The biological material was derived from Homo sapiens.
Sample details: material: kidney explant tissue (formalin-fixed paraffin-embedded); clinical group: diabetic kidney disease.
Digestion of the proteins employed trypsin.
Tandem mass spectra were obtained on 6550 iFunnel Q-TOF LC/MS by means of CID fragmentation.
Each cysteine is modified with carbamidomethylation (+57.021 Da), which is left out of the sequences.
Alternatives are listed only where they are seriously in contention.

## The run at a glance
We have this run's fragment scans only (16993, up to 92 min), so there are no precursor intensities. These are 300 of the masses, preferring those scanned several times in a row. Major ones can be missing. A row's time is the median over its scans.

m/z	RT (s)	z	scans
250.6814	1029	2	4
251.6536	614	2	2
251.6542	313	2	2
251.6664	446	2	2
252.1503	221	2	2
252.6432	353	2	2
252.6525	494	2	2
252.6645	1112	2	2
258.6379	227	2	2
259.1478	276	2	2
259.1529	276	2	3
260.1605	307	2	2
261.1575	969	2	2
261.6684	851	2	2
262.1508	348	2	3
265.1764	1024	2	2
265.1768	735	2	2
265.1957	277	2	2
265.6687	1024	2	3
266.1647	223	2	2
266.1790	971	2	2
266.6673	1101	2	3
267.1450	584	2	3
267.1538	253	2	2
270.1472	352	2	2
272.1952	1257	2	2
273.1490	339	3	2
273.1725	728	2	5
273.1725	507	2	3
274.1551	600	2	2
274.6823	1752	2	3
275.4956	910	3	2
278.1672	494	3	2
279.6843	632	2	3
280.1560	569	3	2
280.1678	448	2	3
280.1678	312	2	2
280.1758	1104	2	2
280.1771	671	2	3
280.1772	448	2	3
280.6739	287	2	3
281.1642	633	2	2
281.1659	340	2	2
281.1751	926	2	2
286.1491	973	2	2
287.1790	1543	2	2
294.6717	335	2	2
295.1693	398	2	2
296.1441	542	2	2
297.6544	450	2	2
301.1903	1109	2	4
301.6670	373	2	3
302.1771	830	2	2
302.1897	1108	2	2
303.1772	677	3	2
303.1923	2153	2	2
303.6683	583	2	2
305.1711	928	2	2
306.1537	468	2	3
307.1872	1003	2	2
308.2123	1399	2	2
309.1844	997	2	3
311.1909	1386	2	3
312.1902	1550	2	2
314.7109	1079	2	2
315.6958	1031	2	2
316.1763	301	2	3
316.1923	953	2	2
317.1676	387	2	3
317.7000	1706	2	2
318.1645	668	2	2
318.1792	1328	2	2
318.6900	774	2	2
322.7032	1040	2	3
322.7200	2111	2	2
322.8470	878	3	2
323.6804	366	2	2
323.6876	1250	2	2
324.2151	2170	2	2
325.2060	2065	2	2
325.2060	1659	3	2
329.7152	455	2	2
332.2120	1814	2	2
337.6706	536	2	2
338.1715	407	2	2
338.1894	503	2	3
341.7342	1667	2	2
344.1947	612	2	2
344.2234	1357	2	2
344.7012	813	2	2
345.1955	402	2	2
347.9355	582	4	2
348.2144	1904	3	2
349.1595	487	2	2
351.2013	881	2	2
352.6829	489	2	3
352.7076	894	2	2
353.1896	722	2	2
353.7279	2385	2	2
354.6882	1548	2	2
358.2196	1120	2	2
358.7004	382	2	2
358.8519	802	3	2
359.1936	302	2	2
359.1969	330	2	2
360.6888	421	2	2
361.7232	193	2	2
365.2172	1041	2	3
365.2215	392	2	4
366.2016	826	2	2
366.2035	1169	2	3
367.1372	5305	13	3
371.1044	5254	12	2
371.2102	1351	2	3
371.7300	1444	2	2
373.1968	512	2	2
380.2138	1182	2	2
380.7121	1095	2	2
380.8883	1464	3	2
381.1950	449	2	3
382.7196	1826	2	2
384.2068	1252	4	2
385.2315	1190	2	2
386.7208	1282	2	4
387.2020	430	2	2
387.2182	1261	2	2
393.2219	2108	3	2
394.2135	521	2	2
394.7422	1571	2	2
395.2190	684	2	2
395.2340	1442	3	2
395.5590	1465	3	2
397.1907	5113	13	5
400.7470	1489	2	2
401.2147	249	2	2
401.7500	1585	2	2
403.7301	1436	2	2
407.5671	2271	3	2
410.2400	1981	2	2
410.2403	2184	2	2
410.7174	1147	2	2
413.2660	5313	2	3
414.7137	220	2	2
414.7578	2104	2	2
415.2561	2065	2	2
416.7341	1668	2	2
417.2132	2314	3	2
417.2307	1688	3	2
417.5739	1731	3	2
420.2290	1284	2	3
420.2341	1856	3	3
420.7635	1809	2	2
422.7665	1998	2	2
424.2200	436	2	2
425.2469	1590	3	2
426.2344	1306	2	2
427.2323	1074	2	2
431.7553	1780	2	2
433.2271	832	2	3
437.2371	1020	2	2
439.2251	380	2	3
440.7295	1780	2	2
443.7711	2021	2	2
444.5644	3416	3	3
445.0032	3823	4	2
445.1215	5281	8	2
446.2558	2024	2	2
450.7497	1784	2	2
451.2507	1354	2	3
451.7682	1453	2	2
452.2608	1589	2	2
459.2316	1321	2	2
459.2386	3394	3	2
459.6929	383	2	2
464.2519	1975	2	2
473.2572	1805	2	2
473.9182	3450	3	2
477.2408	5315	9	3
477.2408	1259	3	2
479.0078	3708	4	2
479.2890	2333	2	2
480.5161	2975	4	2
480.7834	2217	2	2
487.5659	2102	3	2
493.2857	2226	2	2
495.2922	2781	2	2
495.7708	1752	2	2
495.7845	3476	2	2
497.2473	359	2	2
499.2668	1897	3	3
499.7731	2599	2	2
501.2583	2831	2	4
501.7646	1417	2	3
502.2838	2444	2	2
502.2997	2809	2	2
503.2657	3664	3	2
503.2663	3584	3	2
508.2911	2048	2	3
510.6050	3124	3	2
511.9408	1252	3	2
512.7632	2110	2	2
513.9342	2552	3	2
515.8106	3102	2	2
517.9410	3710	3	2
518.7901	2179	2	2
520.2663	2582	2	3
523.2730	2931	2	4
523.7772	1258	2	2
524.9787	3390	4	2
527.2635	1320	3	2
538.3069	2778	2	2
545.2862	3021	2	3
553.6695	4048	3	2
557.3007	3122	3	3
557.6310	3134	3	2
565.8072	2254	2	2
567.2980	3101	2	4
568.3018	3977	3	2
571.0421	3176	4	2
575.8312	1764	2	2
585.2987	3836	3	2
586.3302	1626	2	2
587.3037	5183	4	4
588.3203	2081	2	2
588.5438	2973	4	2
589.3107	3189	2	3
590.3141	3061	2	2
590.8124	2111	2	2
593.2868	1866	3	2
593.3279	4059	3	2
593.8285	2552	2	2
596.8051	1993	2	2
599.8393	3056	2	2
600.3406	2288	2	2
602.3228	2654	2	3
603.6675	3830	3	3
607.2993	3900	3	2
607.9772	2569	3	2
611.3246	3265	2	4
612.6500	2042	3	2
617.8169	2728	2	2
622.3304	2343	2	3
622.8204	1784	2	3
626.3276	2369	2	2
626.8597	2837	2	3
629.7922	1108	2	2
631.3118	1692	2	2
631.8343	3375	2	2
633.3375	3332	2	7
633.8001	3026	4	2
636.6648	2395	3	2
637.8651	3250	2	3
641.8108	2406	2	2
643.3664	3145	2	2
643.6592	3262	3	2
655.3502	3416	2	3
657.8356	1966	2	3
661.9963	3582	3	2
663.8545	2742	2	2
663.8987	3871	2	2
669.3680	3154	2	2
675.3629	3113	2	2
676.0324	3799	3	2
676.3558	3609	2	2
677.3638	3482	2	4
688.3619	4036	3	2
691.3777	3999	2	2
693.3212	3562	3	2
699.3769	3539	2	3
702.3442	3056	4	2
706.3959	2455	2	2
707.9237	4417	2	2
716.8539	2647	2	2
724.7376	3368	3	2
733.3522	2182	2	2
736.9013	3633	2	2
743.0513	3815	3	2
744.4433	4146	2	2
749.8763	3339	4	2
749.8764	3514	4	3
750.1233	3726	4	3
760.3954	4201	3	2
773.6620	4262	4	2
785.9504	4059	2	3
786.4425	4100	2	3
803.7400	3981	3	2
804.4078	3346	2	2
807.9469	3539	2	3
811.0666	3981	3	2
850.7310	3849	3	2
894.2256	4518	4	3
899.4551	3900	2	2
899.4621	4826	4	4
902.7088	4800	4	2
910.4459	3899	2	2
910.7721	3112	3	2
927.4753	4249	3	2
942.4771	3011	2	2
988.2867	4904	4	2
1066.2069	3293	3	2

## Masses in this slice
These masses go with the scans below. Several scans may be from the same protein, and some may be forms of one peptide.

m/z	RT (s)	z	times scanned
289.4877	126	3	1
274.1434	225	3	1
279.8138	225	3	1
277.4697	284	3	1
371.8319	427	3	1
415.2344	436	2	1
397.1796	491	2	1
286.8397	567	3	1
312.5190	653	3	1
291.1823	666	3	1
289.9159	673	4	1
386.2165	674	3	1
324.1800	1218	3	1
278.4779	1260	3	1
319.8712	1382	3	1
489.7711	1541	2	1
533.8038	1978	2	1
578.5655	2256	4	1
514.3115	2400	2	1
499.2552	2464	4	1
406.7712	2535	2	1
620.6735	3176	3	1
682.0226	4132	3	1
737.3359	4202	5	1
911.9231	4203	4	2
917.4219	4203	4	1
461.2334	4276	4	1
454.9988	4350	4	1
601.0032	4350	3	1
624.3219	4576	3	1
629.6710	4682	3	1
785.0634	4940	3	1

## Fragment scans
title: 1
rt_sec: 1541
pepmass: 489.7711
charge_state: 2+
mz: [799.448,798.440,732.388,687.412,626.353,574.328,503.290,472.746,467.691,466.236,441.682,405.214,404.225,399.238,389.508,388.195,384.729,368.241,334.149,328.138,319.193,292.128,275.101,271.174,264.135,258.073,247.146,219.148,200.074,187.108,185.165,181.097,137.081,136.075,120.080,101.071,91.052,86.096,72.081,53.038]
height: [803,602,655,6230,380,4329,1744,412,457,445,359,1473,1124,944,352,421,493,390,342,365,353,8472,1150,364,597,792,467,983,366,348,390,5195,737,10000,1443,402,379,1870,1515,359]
Proposed sequence: YQLAVTQR
Confidence: 0.98
Assignments: 72.081 -> Imm-V | 86.096 -> Imm-L/I | 101.071 -> Imm-Q | 136.075 -> Imm-Y | 264.135 -> a2 | 275.101 -> b2-NH3 | 292.128 -> b2 | 399.238 -> y7-H2O++ | 404.225 -> y3 | 405.214 -> b3 | 503.290 -> y4 | 574.328 -> y5 | 687.412 -> y6 | 798.440 -> y7-NH3

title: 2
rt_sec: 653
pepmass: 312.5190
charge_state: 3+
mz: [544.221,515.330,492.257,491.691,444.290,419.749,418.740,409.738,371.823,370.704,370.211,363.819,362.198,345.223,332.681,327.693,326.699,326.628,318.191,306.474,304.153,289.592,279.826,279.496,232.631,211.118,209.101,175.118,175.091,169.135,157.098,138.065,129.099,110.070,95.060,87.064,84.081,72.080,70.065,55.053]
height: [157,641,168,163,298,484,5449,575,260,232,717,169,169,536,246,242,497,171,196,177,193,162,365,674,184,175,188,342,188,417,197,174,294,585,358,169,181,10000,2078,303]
Proposed sequence: VPSHAVVAR
Confidence: 0.99
Assignments: 70.065 -> Imm-P | 72.080 -> Imm-V | 110.070 -> Imm-H | 169.135 -> a2 | 175.118 -> y1 | 209.101 -> int(HA) | 279.496 -> y8+++ | 318.191 -> y6-NH3++ | 326.699 -> y6++ | 345.223 -> y3 | 370.211 -> y7++ | 409.738 -> y8-H2O++ | 418.740 -> y8++ | 444.290 -> y4 | 492.257 -> b5 | 515.330 -> y5

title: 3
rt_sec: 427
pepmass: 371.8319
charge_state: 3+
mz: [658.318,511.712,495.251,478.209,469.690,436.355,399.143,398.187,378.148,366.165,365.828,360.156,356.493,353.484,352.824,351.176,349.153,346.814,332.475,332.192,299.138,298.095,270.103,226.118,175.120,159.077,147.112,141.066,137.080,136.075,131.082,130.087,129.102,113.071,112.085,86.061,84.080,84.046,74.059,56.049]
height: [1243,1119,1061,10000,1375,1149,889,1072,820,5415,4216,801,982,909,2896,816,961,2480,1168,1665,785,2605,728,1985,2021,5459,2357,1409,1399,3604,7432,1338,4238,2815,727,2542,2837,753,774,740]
Proposed sequence: GTCHYYANK
Confidence: 0.99
Assignments: 74.059 -> y1++ | 84.080 -> Imm-K-NH3 | 129.102 -> y1-H2O | 130.087 -> y1-NH3 | 131.082 -> y2++ | 136.075 -> Imm-Y | 141.066 -> b2-H2O | 147.112 -> y1 | 159.077 -> b2 | 270.103 -> int(CH-CO) | 298.095 -> int(CH) | 332.192 -> y3 | 352.824 -> y8+++ | 365.828 -> precursor-H2O+++ | 366.165 -> precursor-H2O+++ isotope | 398.187 -> y6++ | 399.143 -> int(TCH) | 469.690 -> y7-NH3++ | 478.209 -> y7++ | 495.251 -> y4 | 658.318 -> y5

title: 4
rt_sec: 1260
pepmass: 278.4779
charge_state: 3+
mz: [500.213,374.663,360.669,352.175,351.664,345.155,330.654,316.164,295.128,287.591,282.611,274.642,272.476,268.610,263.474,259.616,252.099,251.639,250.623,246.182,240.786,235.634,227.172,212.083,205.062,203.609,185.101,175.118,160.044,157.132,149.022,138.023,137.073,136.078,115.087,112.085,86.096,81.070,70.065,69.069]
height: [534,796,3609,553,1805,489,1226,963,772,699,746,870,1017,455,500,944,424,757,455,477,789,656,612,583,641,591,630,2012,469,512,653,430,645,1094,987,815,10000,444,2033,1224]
Proposed sequence: LLMGDER
Confidence: 0.70
Assignments: 86.096 -> Imm-L/I | 175.118 -> y1 | 227.172 -> b2 | 272.476 -> precursor-H2O+++ | 295.128 -> y5-H2O++ | 351.664 -> y6-H2O++ | 360.669 -> y6++

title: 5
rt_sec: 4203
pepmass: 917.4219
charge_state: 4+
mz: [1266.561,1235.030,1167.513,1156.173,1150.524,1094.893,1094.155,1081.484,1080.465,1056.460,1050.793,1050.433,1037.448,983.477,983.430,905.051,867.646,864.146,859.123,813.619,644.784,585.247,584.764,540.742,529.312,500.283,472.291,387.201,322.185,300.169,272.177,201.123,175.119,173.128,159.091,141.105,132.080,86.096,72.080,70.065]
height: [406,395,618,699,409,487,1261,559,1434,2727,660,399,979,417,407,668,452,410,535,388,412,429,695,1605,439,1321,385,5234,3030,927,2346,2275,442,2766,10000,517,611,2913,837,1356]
Proposed sequence: SLWIGYSFLMHTAAGDEGGGQSLVSPGSCLEDFR and a sodium ion in place of a proton (+21.982 Da), position not fixed by the fragments
Confidence: 0.40
Assignments: 70.065 -> Imm-P | 72.080 -> Imm-V | 86.096 -> Imm-L/I | 159.091 -> Imm-W | 173.128 -> a2 | 175.119 -> y1 | 201.123 -> b2 | 272.177 -> int(LW-CO) | 300.169 -> int(LW) | 322.185 -> y2 | 387.201 -> b3 | 472.291 -> a4 | 500.283 -> b4 | 540.742 -> y9++ | 983.430 -> y8 | 1037.448 -> y29+++ | 1056.460 -> y30+++ | 1080.465 -> y9 | 1094.155 -> y31+++ | 1156.173 -> y32+++ | 1167.513 -> y10 | 1235.030 -> y24++ | 1266.561 -> y11

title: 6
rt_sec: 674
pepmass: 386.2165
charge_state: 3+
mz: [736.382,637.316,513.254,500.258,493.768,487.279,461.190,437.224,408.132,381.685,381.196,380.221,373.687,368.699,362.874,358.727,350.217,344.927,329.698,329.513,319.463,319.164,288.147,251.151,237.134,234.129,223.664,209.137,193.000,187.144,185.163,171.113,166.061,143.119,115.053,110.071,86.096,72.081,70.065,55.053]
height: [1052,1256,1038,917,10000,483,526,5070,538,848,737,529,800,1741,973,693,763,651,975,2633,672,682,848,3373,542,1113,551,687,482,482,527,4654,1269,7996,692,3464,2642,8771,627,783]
Proposed sequence: AVLHVHGGGGPR
Confidence: 0.90
Assignments: 70.065 -> Imm-P | 72.081 -> Imm-V | 86.096 -> Imm-L/I | 110.071 -> Imm-H | 143.119 -> a2 | 171.113 -> b2 | 237.134 -> int(HV) | 251.151 -> int(LH) | 319.164 -> y7++ | 329.513 -> y10+++ | 350.217 -> int(VLH) | 368.699 -> y8++ | 437.224 -> y9++ | 487.279 -> int(LHVH) | 493.768 -> y10++ | 500.258 -> y6 | 637.316 -> y7 | 736.382 -> y8

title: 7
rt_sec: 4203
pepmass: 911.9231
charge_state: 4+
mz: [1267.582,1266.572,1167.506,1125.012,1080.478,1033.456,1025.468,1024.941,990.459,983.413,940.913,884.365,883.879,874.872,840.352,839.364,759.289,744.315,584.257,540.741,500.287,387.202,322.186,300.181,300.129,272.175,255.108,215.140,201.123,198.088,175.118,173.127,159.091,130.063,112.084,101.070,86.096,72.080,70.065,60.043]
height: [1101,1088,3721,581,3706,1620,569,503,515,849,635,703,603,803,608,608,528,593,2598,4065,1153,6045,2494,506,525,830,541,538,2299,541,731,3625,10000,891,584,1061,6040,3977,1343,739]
Proposed sequence: SLWIGYSFLMHTAAGDEGGGQSLVSPGSCLEDFR
Confidence: 0.90
Assignments: 60.043 -> Imm-S | 70.065 -> Imm-P | 72.080 -> Imm-V | 86.096 -> Imm-L/I | 101.070 -> Imm-Q | 159.091 -> Imm-W | 173.127 -> a2 | 175.118 -> y1 | 201.123 -> b2 | 300.129 -> int(GGGQ) | 322.186 -> y2 | 387.202 -> b3 | 500.287 -> b4 | 540.741 -> y9++ | 584.257 -> y10++ | 839.364 -> y6 | 983.413 -> y8 | 1024.941 -> y20-H2O++ | 1080.478 -> y9 | 1125.012 -> b22-NH3++ | 1167.506 -> y10 | 1266.572 -> y11 | 1267.582 -> y11 isotope

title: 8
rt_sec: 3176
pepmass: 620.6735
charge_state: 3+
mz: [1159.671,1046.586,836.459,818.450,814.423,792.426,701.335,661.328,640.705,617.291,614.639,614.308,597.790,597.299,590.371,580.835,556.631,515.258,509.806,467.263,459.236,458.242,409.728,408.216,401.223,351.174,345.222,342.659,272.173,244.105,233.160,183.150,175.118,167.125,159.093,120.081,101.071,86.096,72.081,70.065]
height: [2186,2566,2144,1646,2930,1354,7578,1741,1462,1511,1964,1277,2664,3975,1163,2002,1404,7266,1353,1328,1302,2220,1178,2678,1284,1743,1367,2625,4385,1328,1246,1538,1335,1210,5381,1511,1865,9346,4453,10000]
Proposed sequence: ASLHALVGSPIIWGGEPR
Confidence: 0.90
Assignments: 70.065 -> Imm-P | 72.081 -> Imm-V | 86.096 -> Imm-L/I | 159.093 -> Imm-W | 175.118 -> y1 | 272.173 -> y2 | 342.659 -> y6-NH3++ | 351.174 -> y6++ | 409.728 -> b9-H2O++ | 458.242 -> y4 | 467.263 -> b10++ | 515.258 -> y5 | 701.335 -> y6 | 814.423 -> y7 | 818.450 -> b9-H2O | 836.459 -> b9 | 1046.586 -> b11 | 1159.671 -> b12

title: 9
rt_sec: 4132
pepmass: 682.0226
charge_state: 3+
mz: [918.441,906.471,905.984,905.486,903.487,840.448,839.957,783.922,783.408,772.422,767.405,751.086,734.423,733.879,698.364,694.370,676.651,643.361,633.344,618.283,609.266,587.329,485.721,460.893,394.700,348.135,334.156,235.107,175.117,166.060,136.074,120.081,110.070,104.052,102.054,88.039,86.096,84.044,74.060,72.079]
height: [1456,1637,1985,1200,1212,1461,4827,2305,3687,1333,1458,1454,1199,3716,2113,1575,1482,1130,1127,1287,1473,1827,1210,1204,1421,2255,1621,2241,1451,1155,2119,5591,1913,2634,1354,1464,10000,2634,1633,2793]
Proposed sequence: unassigned

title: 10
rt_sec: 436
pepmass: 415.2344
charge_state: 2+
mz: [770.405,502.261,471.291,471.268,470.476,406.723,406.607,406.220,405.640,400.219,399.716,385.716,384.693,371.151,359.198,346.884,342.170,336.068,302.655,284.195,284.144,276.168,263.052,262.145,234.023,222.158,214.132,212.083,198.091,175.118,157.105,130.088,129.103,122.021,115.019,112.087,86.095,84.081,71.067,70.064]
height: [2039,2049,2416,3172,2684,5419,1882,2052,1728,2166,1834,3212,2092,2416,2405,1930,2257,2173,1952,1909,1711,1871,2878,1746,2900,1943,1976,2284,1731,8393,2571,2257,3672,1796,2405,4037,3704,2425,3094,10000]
Proposed sequence: RGGSLPSR
Confidence: 0.85
Assignments: 70.064 -> Imm-P | 86.095 -> Imm-L/I | 112.087 -> Imm-R-NH3 | 175.118 -> y1 | 214.132 -> b2 | 359.198 -> y3 | 406.723 -> precursor-NH3++ | 471.268 -> b5

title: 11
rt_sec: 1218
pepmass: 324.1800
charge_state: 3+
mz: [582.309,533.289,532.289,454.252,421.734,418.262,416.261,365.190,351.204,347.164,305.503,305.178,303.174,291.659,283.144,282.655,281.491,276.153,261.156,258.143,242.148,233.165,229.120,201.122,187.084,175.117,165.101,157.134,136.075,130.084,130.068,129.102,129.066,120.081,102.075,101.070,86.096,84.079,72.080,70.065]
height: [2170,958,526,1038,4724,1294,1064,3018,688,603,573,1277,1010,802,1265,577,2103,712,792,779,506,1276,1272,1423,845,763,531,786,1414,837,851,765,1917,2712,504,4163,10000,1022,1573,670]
Proposed sequence: GALFQAHAR
Confidence: 0.98
Assignments: 86.096 -> Imm-L/I | 101.070 -> a2 | 120.081 -> Imm-F | 129.066 -> b2 | 175.117 -> y1 | 242.148 -> b3 | 281.491 -> y7+++ | 283.144 -> y5-NH3++ | 291.659 -> y5++ | 365.190 -> y6++ | 421.734 -> y7++ | 454.252 -> y4 | 582.309 -> y5

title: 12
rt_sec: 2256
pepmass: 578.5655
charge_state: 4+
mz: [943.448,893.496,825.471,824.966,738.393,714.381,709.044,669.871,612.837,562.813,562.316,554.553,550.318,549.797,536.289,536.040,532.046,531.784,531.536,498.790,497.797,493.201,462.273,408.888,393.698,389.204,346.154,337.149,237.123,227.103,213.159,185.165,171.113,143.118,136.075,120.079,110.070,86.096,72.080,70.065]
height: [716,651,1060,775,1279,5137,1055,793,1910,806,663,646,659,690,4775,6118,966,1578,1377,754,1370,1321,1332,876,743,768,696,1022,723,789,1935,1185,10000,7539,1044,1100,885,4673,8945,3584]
Proposed sequence: VAPEEHPTLLTEAPLNPK(me)ANR
Confidence: 0.35
Assignments: 70.065 -> Imm-P | 72.080 -> Imm-V | 86.096 -> Imm-L/I | 110.070 -> Imm-H | 143.118 -> a2 | 171.113 -> b2 | 227.103 -> int(PE) | 408.888 -> y11+++ | 462.273 -> y8++ | 493.201 -> int(PEEH) | 497.797 -> y9++ | 536.040 -> y19++++ | 536.289 -> y19++++ isotope | 550.318 -> y15+++ | 562.316 -> y10++ | 562.813 -> y10++ isotope | 612.837 -> y11++ | 714.381 -> y19+++ | 824.966 -> y15++ | 825.471 -> y15++ isotope | 893.496 -> y16++

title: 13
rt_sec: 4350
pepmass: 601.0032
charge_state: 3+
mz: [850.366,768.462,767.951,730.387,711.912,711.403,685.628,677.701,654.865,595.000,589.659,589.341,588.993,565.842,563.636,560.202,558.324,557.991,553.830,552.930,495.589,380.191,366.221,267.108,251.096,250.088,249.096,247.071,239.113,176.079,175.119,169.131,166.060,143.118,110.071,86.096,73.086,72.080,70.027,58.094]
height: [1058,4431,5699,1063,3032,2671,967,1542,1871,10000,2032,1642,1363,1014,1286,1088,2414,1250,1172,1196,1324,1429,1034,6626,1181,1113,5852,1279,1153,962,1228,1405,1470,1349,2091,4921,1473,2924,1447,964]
Proposed sequence: none found

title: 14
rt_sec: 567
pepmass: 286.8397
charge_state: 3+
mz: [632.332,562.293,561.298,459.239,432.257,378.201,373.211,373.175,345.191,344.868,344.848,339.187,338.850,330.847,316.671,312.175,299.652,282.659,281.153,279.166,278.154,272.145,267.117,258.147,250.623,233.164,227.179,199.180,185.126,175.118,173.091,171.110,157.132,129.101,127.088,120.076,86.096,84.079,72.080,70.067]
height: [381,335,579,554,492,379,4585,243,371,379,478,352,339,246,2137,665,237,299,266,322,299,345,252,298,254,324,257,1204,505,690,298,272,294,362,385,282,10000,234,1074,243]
Proposed sequence: LLAEKER
Confidence: 0.98
Assignments: 86.096 -> Imm-L/I | 175.118 -> y1 | 199.180 -> a2 | 227.179 -> b2 | 272.145 -> y4-H2O++ | 281.153 -> y4++ | 316.671 -> y5++ | 373.211 -> y6++ | 432.257 -> y3 | 561.298 -> y4 | 632.332 -> y5

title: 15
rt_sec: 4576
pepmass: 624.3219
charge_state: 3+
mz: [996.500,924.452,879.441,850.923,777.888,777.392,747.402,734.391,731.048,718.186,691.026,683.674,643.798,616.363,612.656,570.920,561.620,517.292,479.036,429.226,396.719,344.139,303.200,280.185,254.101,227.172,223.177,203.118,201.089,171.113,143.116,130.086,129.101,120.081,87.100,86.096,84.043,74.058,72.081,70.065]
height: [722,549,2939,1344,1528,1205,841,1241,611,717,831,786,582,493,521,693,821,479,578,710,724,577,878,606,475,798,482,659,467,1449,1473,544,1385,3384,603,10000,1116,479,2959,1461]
Proposed sequence: LGFSEVELVQMVVDGVK with a sodium ion in place of a proton (+21.982 Da); the site is not settled
Confidence: 0.90
Assignments: 72.081 -> Imm-V | 74.058 -> y1++ | 84.043 -> Imm-E-H2O | 86.096 -> Imm-L/I | 87.100 -> Imm-L/I isotope | 120.081 -> Imm-F | 129.101 -> y1-H2O | 130.086 -> y1-NH3 | 143.116 -> a2 | 171.113 -> b2 | 303.200 -> y3 | 429.226 -> y8-H2O++ | 517.292 -> y5 | 616.363 -> y6 | 747.402 -> y7 | 777.392 -> y14++ | 777.888 -> y14++ isotope | 850.923 -> y15++ | 879.441 -> y16++ | 996.500 -> b9

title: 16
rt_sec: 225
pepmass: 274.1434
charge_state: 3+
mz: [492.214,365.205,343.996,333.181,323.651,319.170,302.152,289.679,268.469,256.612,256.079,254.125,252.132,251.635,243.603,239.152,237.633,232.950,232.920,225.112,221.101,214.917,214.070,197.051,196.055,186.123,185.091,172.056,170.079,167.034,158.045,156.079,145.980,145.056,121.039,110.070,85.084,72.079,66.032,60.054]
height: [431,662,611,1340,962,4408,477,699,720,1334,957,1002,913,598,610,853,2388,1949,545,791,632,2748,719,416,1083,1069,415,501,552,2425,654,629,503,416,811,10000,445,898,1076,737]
Proposed sequence: HQVHGSR
Confidence: 0.60
Assignments: 72.079 -> Imm-V | 110.070 -> Imm-H | 268.469 -> precursor-NH3+++ | 319.170 -> y3 | 323.651 -> b6++ | 333.181 -> y6-H2O++

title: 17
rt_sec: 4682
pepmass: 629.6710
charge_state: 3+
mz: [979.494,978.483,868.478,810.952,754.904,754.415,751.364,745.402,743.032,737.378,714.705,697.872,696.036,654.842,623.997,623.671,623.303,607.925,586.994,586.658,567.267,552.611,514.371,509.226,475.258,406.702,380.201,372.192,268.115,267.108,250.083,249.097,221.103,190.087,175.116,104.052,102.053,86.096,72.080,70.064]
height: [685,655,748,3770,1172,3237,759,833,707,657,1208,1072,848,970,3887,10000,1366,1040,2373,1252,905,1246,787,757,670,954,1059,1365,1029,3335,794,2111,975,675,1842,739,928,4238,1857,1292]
Proposed sequence: no peptide assigned

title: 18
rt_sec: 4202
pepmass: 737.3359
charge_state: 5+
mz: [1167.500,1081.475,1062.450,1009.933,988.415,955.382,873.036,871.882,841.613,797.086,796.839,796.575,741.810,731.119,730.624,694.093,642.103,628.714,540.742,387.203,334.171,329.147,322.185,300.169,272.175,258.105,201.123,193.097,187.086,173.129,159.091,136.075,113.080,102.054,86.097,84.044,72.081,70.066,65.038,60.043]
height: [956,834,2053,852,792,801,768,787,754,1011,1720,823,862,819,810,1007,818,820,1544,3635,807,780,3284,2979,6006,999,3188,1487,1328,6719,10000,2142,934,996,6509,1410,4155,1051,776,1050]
Proposed sequence: SLWIGYSFLMHTAAGDEGGGQSLVSPGSCLEDFR with a potassium ion in place of a proton (+37.956 Da) (unlocalised)
Confidence: 0.40
Assignments: 60.043 -> Imm-S | 70.066 -> Imm-P | 72.081 -> Imm-V | 84.044 -> Imm-E-H2O | 86.097 -> Imm-L/I | 102.054 -> Imm-E | 136.075 -> Imm-Y | 159.091 -> Imm-W | 173.129 -> a2 | 201.123 -> b2 | 272.175 -> int(LW-CO) | 300.169 -> int(LW) | 322.185 -> y2 | 387.203 -> b3 | 540.742 -> y9++ | 988.415 -> y28+++ | 1062.450 -> y9-H2O | 1167.500 -> y10

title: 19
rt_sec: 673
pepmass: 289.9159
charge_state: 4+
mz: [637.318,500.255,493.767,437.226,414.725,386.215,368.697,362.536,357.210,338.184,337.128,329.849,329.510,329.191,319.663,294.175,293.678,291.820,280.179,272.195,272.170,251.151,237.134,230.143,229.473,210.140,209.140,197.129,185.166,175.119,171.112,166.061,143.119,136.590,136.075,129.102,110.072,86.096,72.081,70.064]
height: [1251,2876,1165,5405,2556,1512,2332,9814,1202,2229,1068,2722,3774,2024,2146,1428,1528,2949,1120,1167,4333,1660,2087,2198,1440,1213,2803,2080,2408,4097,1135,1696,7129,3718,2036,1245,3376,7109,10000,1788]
The same neutral mass as scan 6, at another charge and at about the same time. Recurring here: that scan's b2, y6, y7, y8++, y9++, y10++ and y10+++.
Proposed sequence: AVLHVHGGGGPR
Confidence: 0.90
Assignments: 70.064 -> Imm-P | 72.081 -> Imm-V | 86.096 -> Imm-L/I | 110.072 -> Imm-H | 136.590 -> y2++ | 143.119 -> a2 | 171.112 -> b2 | 175.119 -> y1 | 209.140 -> int(HV-CO) | 237.134 -> int(HV) | 251.151 -> int(LH) | 272.170 -> y2 | 291.820 -> y9+++ | 329.191 -> y3 | 329.510 -> y10+++ | 362.536 -> y11+++ | 368.697 -> y8++ | 386.215 -> y4 | 414.725 -> b9++ | 437.226 -> y9++ | 493.767 -> y10++ | 500.255 -> y6 | 637.318 -> y7

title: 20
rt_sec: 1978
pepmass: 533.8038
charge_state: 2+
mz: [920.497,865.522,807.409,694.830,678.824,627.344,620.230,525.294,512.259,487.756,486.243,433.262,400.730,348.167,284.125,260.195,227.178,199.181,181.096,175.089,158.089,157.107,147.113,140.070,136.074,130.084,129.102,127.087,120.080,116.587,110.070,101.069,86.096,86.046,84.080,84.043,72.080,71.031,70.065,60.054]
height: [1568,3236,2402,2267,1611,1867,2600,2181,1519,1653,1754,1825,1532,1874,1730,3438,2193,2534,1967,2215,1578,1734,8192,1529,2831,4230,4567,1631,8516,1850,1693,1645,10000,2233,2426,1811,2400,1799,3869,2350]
Proposed sequence: unknown

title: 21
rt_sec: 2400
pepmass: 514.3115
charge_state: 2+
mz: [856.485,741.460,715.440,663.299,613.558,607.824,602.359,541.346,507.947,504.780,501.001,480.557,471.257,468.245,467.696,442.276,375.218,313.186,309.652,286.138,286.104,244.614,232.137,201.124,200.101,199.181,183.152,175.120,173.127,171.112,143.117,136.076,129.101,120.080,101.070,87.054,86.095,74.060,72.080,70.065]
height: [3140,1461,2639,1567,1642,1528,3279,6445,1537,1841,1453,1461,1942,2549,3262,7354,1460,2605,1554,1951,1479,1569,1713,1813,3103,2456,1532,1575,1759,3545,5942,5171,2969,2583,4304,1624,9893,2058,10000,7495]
Proposed sequence: GAALITAVGVR
Confidence: 0.25
Assignments: 72.080 -> Imm-V | 74.060 -> Imm-T | 86.095 -> Imm-L/I | 101.070 -> a2 | 175.120 -> y1 | 200.101 -> b3 | 313.186 -> b4 | 602.359 -> y6 | 715.440 -> y7
Likely also present: AVDSLVPIGR, 2+, precursor 513.80. Ions: 171.112 -> b2 | 232.137 -> y2 | 286.138 -> b3 | 442.276 -> y4 | 541.346 -> y5 | 741.460 -> y7 | 856.485 -> y8

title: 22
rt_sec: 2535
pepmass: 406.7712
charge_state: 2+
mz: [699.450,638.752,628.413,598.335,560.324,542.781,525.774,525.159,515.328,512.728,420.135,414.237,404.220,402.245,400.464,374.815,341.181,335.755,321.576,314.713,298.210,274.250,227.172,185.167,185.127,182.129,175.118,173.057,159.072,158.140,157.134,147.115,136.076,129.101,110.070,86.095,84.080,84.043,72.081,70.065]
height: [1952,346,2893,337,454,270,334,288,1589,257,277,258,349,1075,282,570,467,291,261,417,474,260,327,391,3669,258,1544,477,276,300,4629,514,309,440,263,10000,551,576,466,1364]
Proposed sequence: LALLQVR
Confidence: 0.95
Assignments: 72.081 -> Imm-V | 84.043 -> Imm-Q-NH3 | 86.095 -> Imm-L/I | 157.134 -> a2 | 175.118 -> y1 | 185.127 -> b2 | 298.210 -> b3 | 314.713 -> y5++ | 402.245 -> y3 | 515.328 -> y4 | 628.413 -> y5 | 699.450 -> y6

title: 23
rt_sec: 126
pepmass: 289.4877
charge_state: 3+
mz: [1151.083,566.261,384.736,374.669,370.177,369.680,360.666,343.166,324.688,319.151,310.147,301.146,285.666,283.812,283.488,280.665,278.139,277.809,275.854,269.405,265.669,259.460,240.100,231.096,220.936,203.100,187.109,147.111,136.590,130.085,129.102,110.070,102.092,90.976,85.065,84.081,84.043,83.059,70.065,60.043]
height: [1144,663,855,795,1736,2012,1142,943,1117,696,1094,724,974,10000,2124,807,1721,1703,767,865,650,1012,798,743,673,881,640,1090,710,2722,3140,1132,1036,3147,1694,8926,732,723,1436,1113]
Proposed sequence: KTESHHK
Confidence: 0.95
Assignments: 60.043 -> Imm-S | 84.043 -> Imm-E-H2O | 84.081 -> Imm-K-NH3 | 110.070 -> Imm-H | 129.102 -> y1-H2O | 130.085 -> y1-NH3 | 147.111 -> y1 | 283.488 -> precursor-H2O+++ | 283.812 -> precursor-NH3+++ | 310.147 -> y5-H2O++ | 319.151 -> y5++ | 369.680 -> y6++ | 566.261 -> b5-NH3

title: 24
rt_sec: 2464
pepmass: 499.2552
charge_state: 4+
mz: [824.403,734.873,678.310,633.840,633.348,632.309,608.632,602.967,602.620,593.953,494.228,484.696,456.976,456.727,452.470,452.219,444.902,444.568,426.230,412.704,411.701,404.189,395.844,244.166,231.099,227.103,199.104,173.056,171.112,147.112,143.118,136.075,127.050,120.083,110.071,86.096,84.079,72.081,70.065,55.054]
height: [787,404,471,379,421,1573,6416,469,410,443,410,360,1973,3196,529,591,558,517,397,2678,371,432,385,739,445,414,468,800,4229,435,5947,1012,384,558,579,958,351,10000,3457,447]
Proposed sequence: no confident match

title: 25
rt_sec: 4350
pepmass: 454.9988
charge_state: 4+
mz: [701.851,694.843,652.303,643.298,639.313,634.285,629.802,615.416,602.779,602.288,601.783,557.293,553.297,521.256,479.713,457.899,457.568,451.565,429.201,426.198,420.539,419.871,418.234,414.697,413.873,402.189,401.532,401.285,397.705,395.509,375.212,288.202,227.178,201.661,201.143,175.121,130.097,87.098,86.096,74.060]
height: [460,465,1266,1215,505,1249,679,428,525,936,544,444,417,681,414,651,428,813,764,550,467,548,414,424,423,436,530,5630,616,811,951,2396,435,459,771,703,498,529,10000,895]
Proposed sequence: unidentified

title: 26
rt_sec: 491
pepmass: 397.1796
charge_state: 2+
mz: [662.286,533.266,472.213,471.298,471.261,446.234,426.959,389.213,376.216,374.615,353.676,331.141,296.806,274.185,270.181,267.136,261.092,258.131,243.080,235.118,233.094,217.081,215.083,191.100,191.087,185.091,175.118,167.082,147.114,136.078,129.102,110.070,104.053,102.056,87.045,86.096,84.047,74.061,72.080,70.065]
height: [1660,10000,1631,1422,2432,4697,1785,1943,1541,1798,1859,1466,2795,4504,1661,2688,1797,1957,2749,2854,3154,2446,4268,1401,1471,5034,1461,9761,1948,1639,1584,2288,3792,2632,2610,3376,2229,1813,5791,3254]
Proposed sequence: EMSGDVR
Confidence: 0.98
Assignments: 72.080 -> Imm-V | 102.056 -> a1 | 104.053 -> Imm-M | 175.118 -> y1 | 233.094 -> a2 | 243.080 -> b2-H2O | 258.131 -> y5-H2O++ | 261.092 -> b2 | 267.136 -> y5++ | 274.185 -> y2 | 389.213 -> y3 | 446.234 -> y4 | 533.266 -> y5

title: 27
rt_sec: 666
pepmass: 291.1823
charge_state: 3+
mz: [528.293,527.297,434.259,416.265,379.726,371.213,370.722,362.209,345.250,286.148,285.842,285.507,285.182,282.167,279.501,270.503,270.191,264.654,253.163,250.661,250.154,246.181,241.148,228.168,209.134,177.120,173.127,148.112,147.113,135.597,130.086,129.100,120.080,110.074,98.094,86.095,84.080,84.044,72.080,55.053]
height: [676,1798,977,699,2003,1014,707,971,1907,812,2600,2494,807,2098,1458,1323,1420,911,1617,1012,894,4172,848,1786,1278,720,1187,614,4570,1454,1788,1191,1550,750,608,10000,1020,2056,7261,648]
Proposed sequence: LREQVVK
Confidence: 0.98
Assignments: 72.080 -> Imm-V | 84.044 -> Imm-E-H2O | 84.080 -> Imm-K-NH3 | 86.095 -> Imm-L/I | 129.100 -> y1-H2O | 130.086 -> y1-NH3 | 135.597 -> b2++ | 147.113 -> y1 | 173.127 -> y3++ | 228.168 -> y2-H2O | 246.181 -> y2 | 253.163 -> b2-NH3 | 270.191 -> b2 | 285.182 -> precursor-H2O+++ | 285.507 -> precursor-NH3+++ | 285.842 -> precursor-NH3+++ isotope | 286.148 -> int(RE) | 345.250 -> y3 | 370.722 -> y6-H2O++ | 371.213 -> y6-NH3++ | 379.726 -> y6++ | 527.297 -> b4

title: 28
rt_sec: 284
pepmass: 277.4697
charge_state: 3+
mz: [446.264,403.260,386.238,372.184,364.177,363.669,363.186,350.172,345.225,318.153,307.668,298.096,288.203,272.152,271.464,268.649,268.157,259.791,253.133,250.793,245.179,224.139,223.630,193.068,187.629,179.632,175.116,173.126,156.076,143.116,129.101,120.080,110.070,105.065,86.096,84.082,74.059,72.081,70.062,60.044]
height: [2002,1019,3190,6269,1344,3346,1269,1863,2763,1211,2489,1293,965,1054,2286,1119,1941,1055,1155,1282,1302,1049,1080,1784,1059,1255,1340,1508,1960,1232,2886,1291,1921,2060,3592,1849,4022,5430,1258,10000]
Proposed sequence: SCHTGLR
Confidence: 0.95
Assignments: 60.044 -> a1 | 74.059 -> Imm-T | 86.096 -> Imm-L/I | 110.070 -> Imm-H | 175.116 -> y1 | 193.068 -> b3++ | 271.464 -> precursor-H2O+++ | 288.203 -> y2 | 298.096 -> int(CH) | 345.225 -> y3 | 363.669 -> y6-NH3++ | 372.184 -> y6++ | 446.264 -> y4

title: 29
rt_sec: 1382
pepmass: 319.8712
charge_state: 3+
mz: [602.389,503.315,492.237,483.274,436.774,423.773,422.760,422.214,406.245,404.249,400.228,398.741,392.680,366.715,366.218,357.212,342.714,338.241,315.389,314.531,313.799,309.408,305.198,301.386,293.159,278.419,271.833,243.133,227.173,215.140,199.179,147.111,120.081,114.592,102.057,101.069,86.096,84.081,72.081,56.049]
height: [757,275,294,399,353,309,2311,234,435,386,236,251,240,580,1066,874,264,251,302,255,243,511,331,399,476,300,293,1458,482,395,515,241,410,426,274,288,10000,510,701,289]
Proposed sequence: ILEVVK(me)DK
Confidence: 0.75
Lower-ranked matches: ILEVVKD(me)K [0.15]
Assignments for the first candidate: 72.081 -> Imm-V | 84.081 -> Imm-K-NH3 | 86.096 -> Imm-L/I | 147.111 -> y1 | 199.179 -> a2 | 215.140 -> int(LE-CO) | 227.173 -> b2 | 243.133 -> int(LE) | 357.212 -> y6-H2O++ | 366.218 -> y6++ | 404.249 -> y3 | 406.245 -> b7++ | 422.760 -> y7++ | 503.315 -> y4 | 602.389 -> y5

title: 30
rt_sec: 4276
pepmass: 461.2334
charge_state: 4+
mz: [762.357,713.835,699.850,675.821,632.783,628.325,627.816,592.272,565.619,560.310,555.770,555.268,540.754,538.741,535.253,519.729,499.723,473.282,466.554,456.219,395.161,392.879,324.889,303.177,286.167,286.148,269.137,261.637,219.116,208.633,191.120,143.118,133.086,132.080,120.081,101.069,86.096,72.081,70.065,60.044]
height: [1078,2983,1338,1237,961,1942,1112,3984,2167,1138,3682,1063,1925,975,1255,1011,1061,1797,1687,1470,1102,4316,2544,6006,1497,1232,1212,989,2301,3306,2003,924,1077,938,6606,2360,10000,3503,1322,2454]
Proposed sequence: FALITWIGENVSGLQR and a calcium ion in place of two protons (+37.947 Da), position not fixed by the fragments
Confidence: 0.40
Assignments: 60.044 -> Imm-S | 72.081 -> Imm-V | 86.096 -> Imm-L/I | 101.069 -> Imm-Q | 120.081 -> Imm-F | 191.120 -> a2 | 208.633 -> y3++ | 219.116 -> b2 | 286.148 -> y2-NH3 | 303.177 -> y2 | 473.282 -> y4 | 555.770 -> y10++ | 560.310 -> y5

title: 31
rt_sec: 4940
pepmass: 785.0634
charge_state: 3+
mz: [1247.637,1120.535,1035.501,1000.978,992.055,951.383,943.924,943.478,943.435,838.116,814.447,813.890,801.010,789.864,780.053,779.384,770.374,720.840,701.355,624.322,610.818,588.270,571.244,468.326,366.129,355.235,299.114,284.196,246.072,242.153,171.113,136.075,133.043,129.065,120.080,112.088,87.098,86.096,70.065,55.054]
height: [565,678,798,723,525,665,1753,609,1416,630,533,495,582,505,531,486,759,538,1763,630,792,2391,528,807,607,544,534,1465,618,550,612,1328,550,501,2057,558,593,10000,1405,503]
Proposed sequence: no confident match

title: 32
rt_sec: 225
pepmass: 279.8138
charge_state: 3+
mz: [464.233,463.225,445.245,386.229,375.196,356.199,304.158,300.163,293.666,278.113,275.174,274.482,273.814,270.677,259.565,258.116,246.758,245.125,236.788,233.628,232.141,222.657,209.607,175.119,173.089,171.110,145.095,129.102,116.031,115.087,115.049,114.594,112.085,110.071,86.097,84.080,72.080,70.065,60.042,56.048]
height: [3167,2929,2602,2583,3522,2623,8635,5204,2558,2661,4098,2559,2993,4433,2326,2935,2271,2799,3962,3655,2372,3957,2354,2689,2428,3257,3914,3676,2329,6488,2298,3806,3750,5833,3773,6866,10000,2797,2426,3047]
Proposed sequence: KGNYAER
Confidence: 0.95
Assignments: 84.080 -> Imm-K-NH3 | 112.085 -> Imm-R-NH3 | 175.119 -> y1 | 300.163 -> b3 | 304.158 -> y2 | 375.196 -> y3 | 463.225 -> b4

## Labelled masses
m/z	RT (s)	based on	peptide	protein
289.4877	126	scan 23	KTESHHK	H2AC18 (or a close relative)
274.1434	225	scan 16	HQVHGSR (uncertain)	HSPG2, if the peptide is right
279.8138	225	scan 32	KGNYAER	H2AC18 (or a close relative)
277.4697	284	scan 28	SCHTGLR	LTF
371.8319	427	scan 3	GTCHYYANK	COL4A2
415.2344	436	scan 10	RGGSLPSR	HSPG2
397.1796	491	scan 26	EMSGDVR	ANXA6
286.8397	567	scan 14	LLAEKER	LMNA
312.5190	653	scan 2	VPSHAVVAR	LTF
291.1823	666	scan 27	LREQVVK	AKR1B1
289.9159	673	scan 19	AVLHVHGGGGPR	HSPG2
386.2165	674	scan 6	AVLHVHGGGGPR	HSPG2
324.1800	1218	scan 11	GALFQAHAR	ACOT1 (or a close relative)
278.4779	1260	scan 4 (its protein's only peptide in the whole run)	LLMGDER (uncertain)	CIR1, if the peptide is right (rests on one peptide)
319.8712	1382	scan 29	ILEVVK(me)DK (site uncertain)	COX5A
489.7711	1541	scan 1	YQLAVTQR	AOC3
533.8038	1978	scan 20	not assigned	-
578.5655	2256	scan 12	VAPEEHPTLLTEAPLNPK(me)ANR (only a guess)	ACTA2 (or a close relative), if the peptide is right
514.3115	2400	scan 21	GAALITAVGVR (only a guess)	HK1, if the peptide is right
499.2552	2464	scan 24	not assigned	-
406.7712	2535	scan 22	LALLQVR	HK1 (or a close relative)
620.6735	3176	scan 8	ASLHALVGSPIIWGGEPR	ACOT1 (or a close relative)
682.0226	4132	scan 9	not assigned	-
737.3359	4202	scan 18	SLWIGYSFLMHTAAGDEGGGQSLVSPGSCLEDFR and a potassium ion in place of a proton (+37.956 Da), position not fixed by the fragments (only a guess)	COL4A2, if the peptide is right
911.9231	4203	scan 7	SLWIGYSFLMHTAAGDEGGGQSLVSPGSCLEDFR	COL4A2
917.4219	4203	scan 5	SLWIGYSFLMHTAAGDEGGGQSLVSPGSCLEDFR and a sodium ion in place of a proton (+21.982 Da), position not fixed by the fragments (only a guess)	COL4A2, if the peptide is right
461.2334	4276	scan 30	FALITWIGENVSGLQR + a calcium ion in place of two protons (+37.947 Da) (site open) (only a guess)	COTL1, if the peptide is right
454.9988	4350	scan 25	not assigned	-
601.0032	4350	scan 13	not assigned	-
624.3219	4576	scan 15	LGFSEVELVQMVVDGVK plus a sodium ion in place of a proton (+21.982 Da), site not determined	CKB
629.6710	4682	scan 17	not assigned	-
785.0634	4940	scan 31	not assigned	-

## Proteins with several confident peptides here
- Scans 2 and 28: 2 peptides of Lactotransferrin (LTF, P02788). These scans cover residues 133-139 and 269-277 of its 710 residues.
- Scans 3 and 7: 2 peptides of Collagen alpha-2(IV) chain (COL4A2, P08572). These scans cover residues 1618-1651 and 1663-1671 of its 1712 residues. Scans 5 and 18 may belong here too.
- Scans 6, 10 and 19: 2 peptides of Basement membrane-specific heparan sulfate proteoglycan core protein (HSPG2, P98160). These scans cover residues 1946-1957 and 2570-2577 of its 4391 residues. Scan 16 may belong here too.
- Scans 8 and 11: 2 peptides of Acyl-coenzyme A thioesterase 1 (ACOT1, Q86TX2). These scans cover residues 43-51 and 372-389 of its 421 residues. Each could also come from a close relative.
- Scans 23 and 32: 2 peptides of Histone H2A type 2-A (H2AC18, Q6FI13). These scans cover residues 37-43 and 120-126 of its 130 residues. Each could also come from a close relative.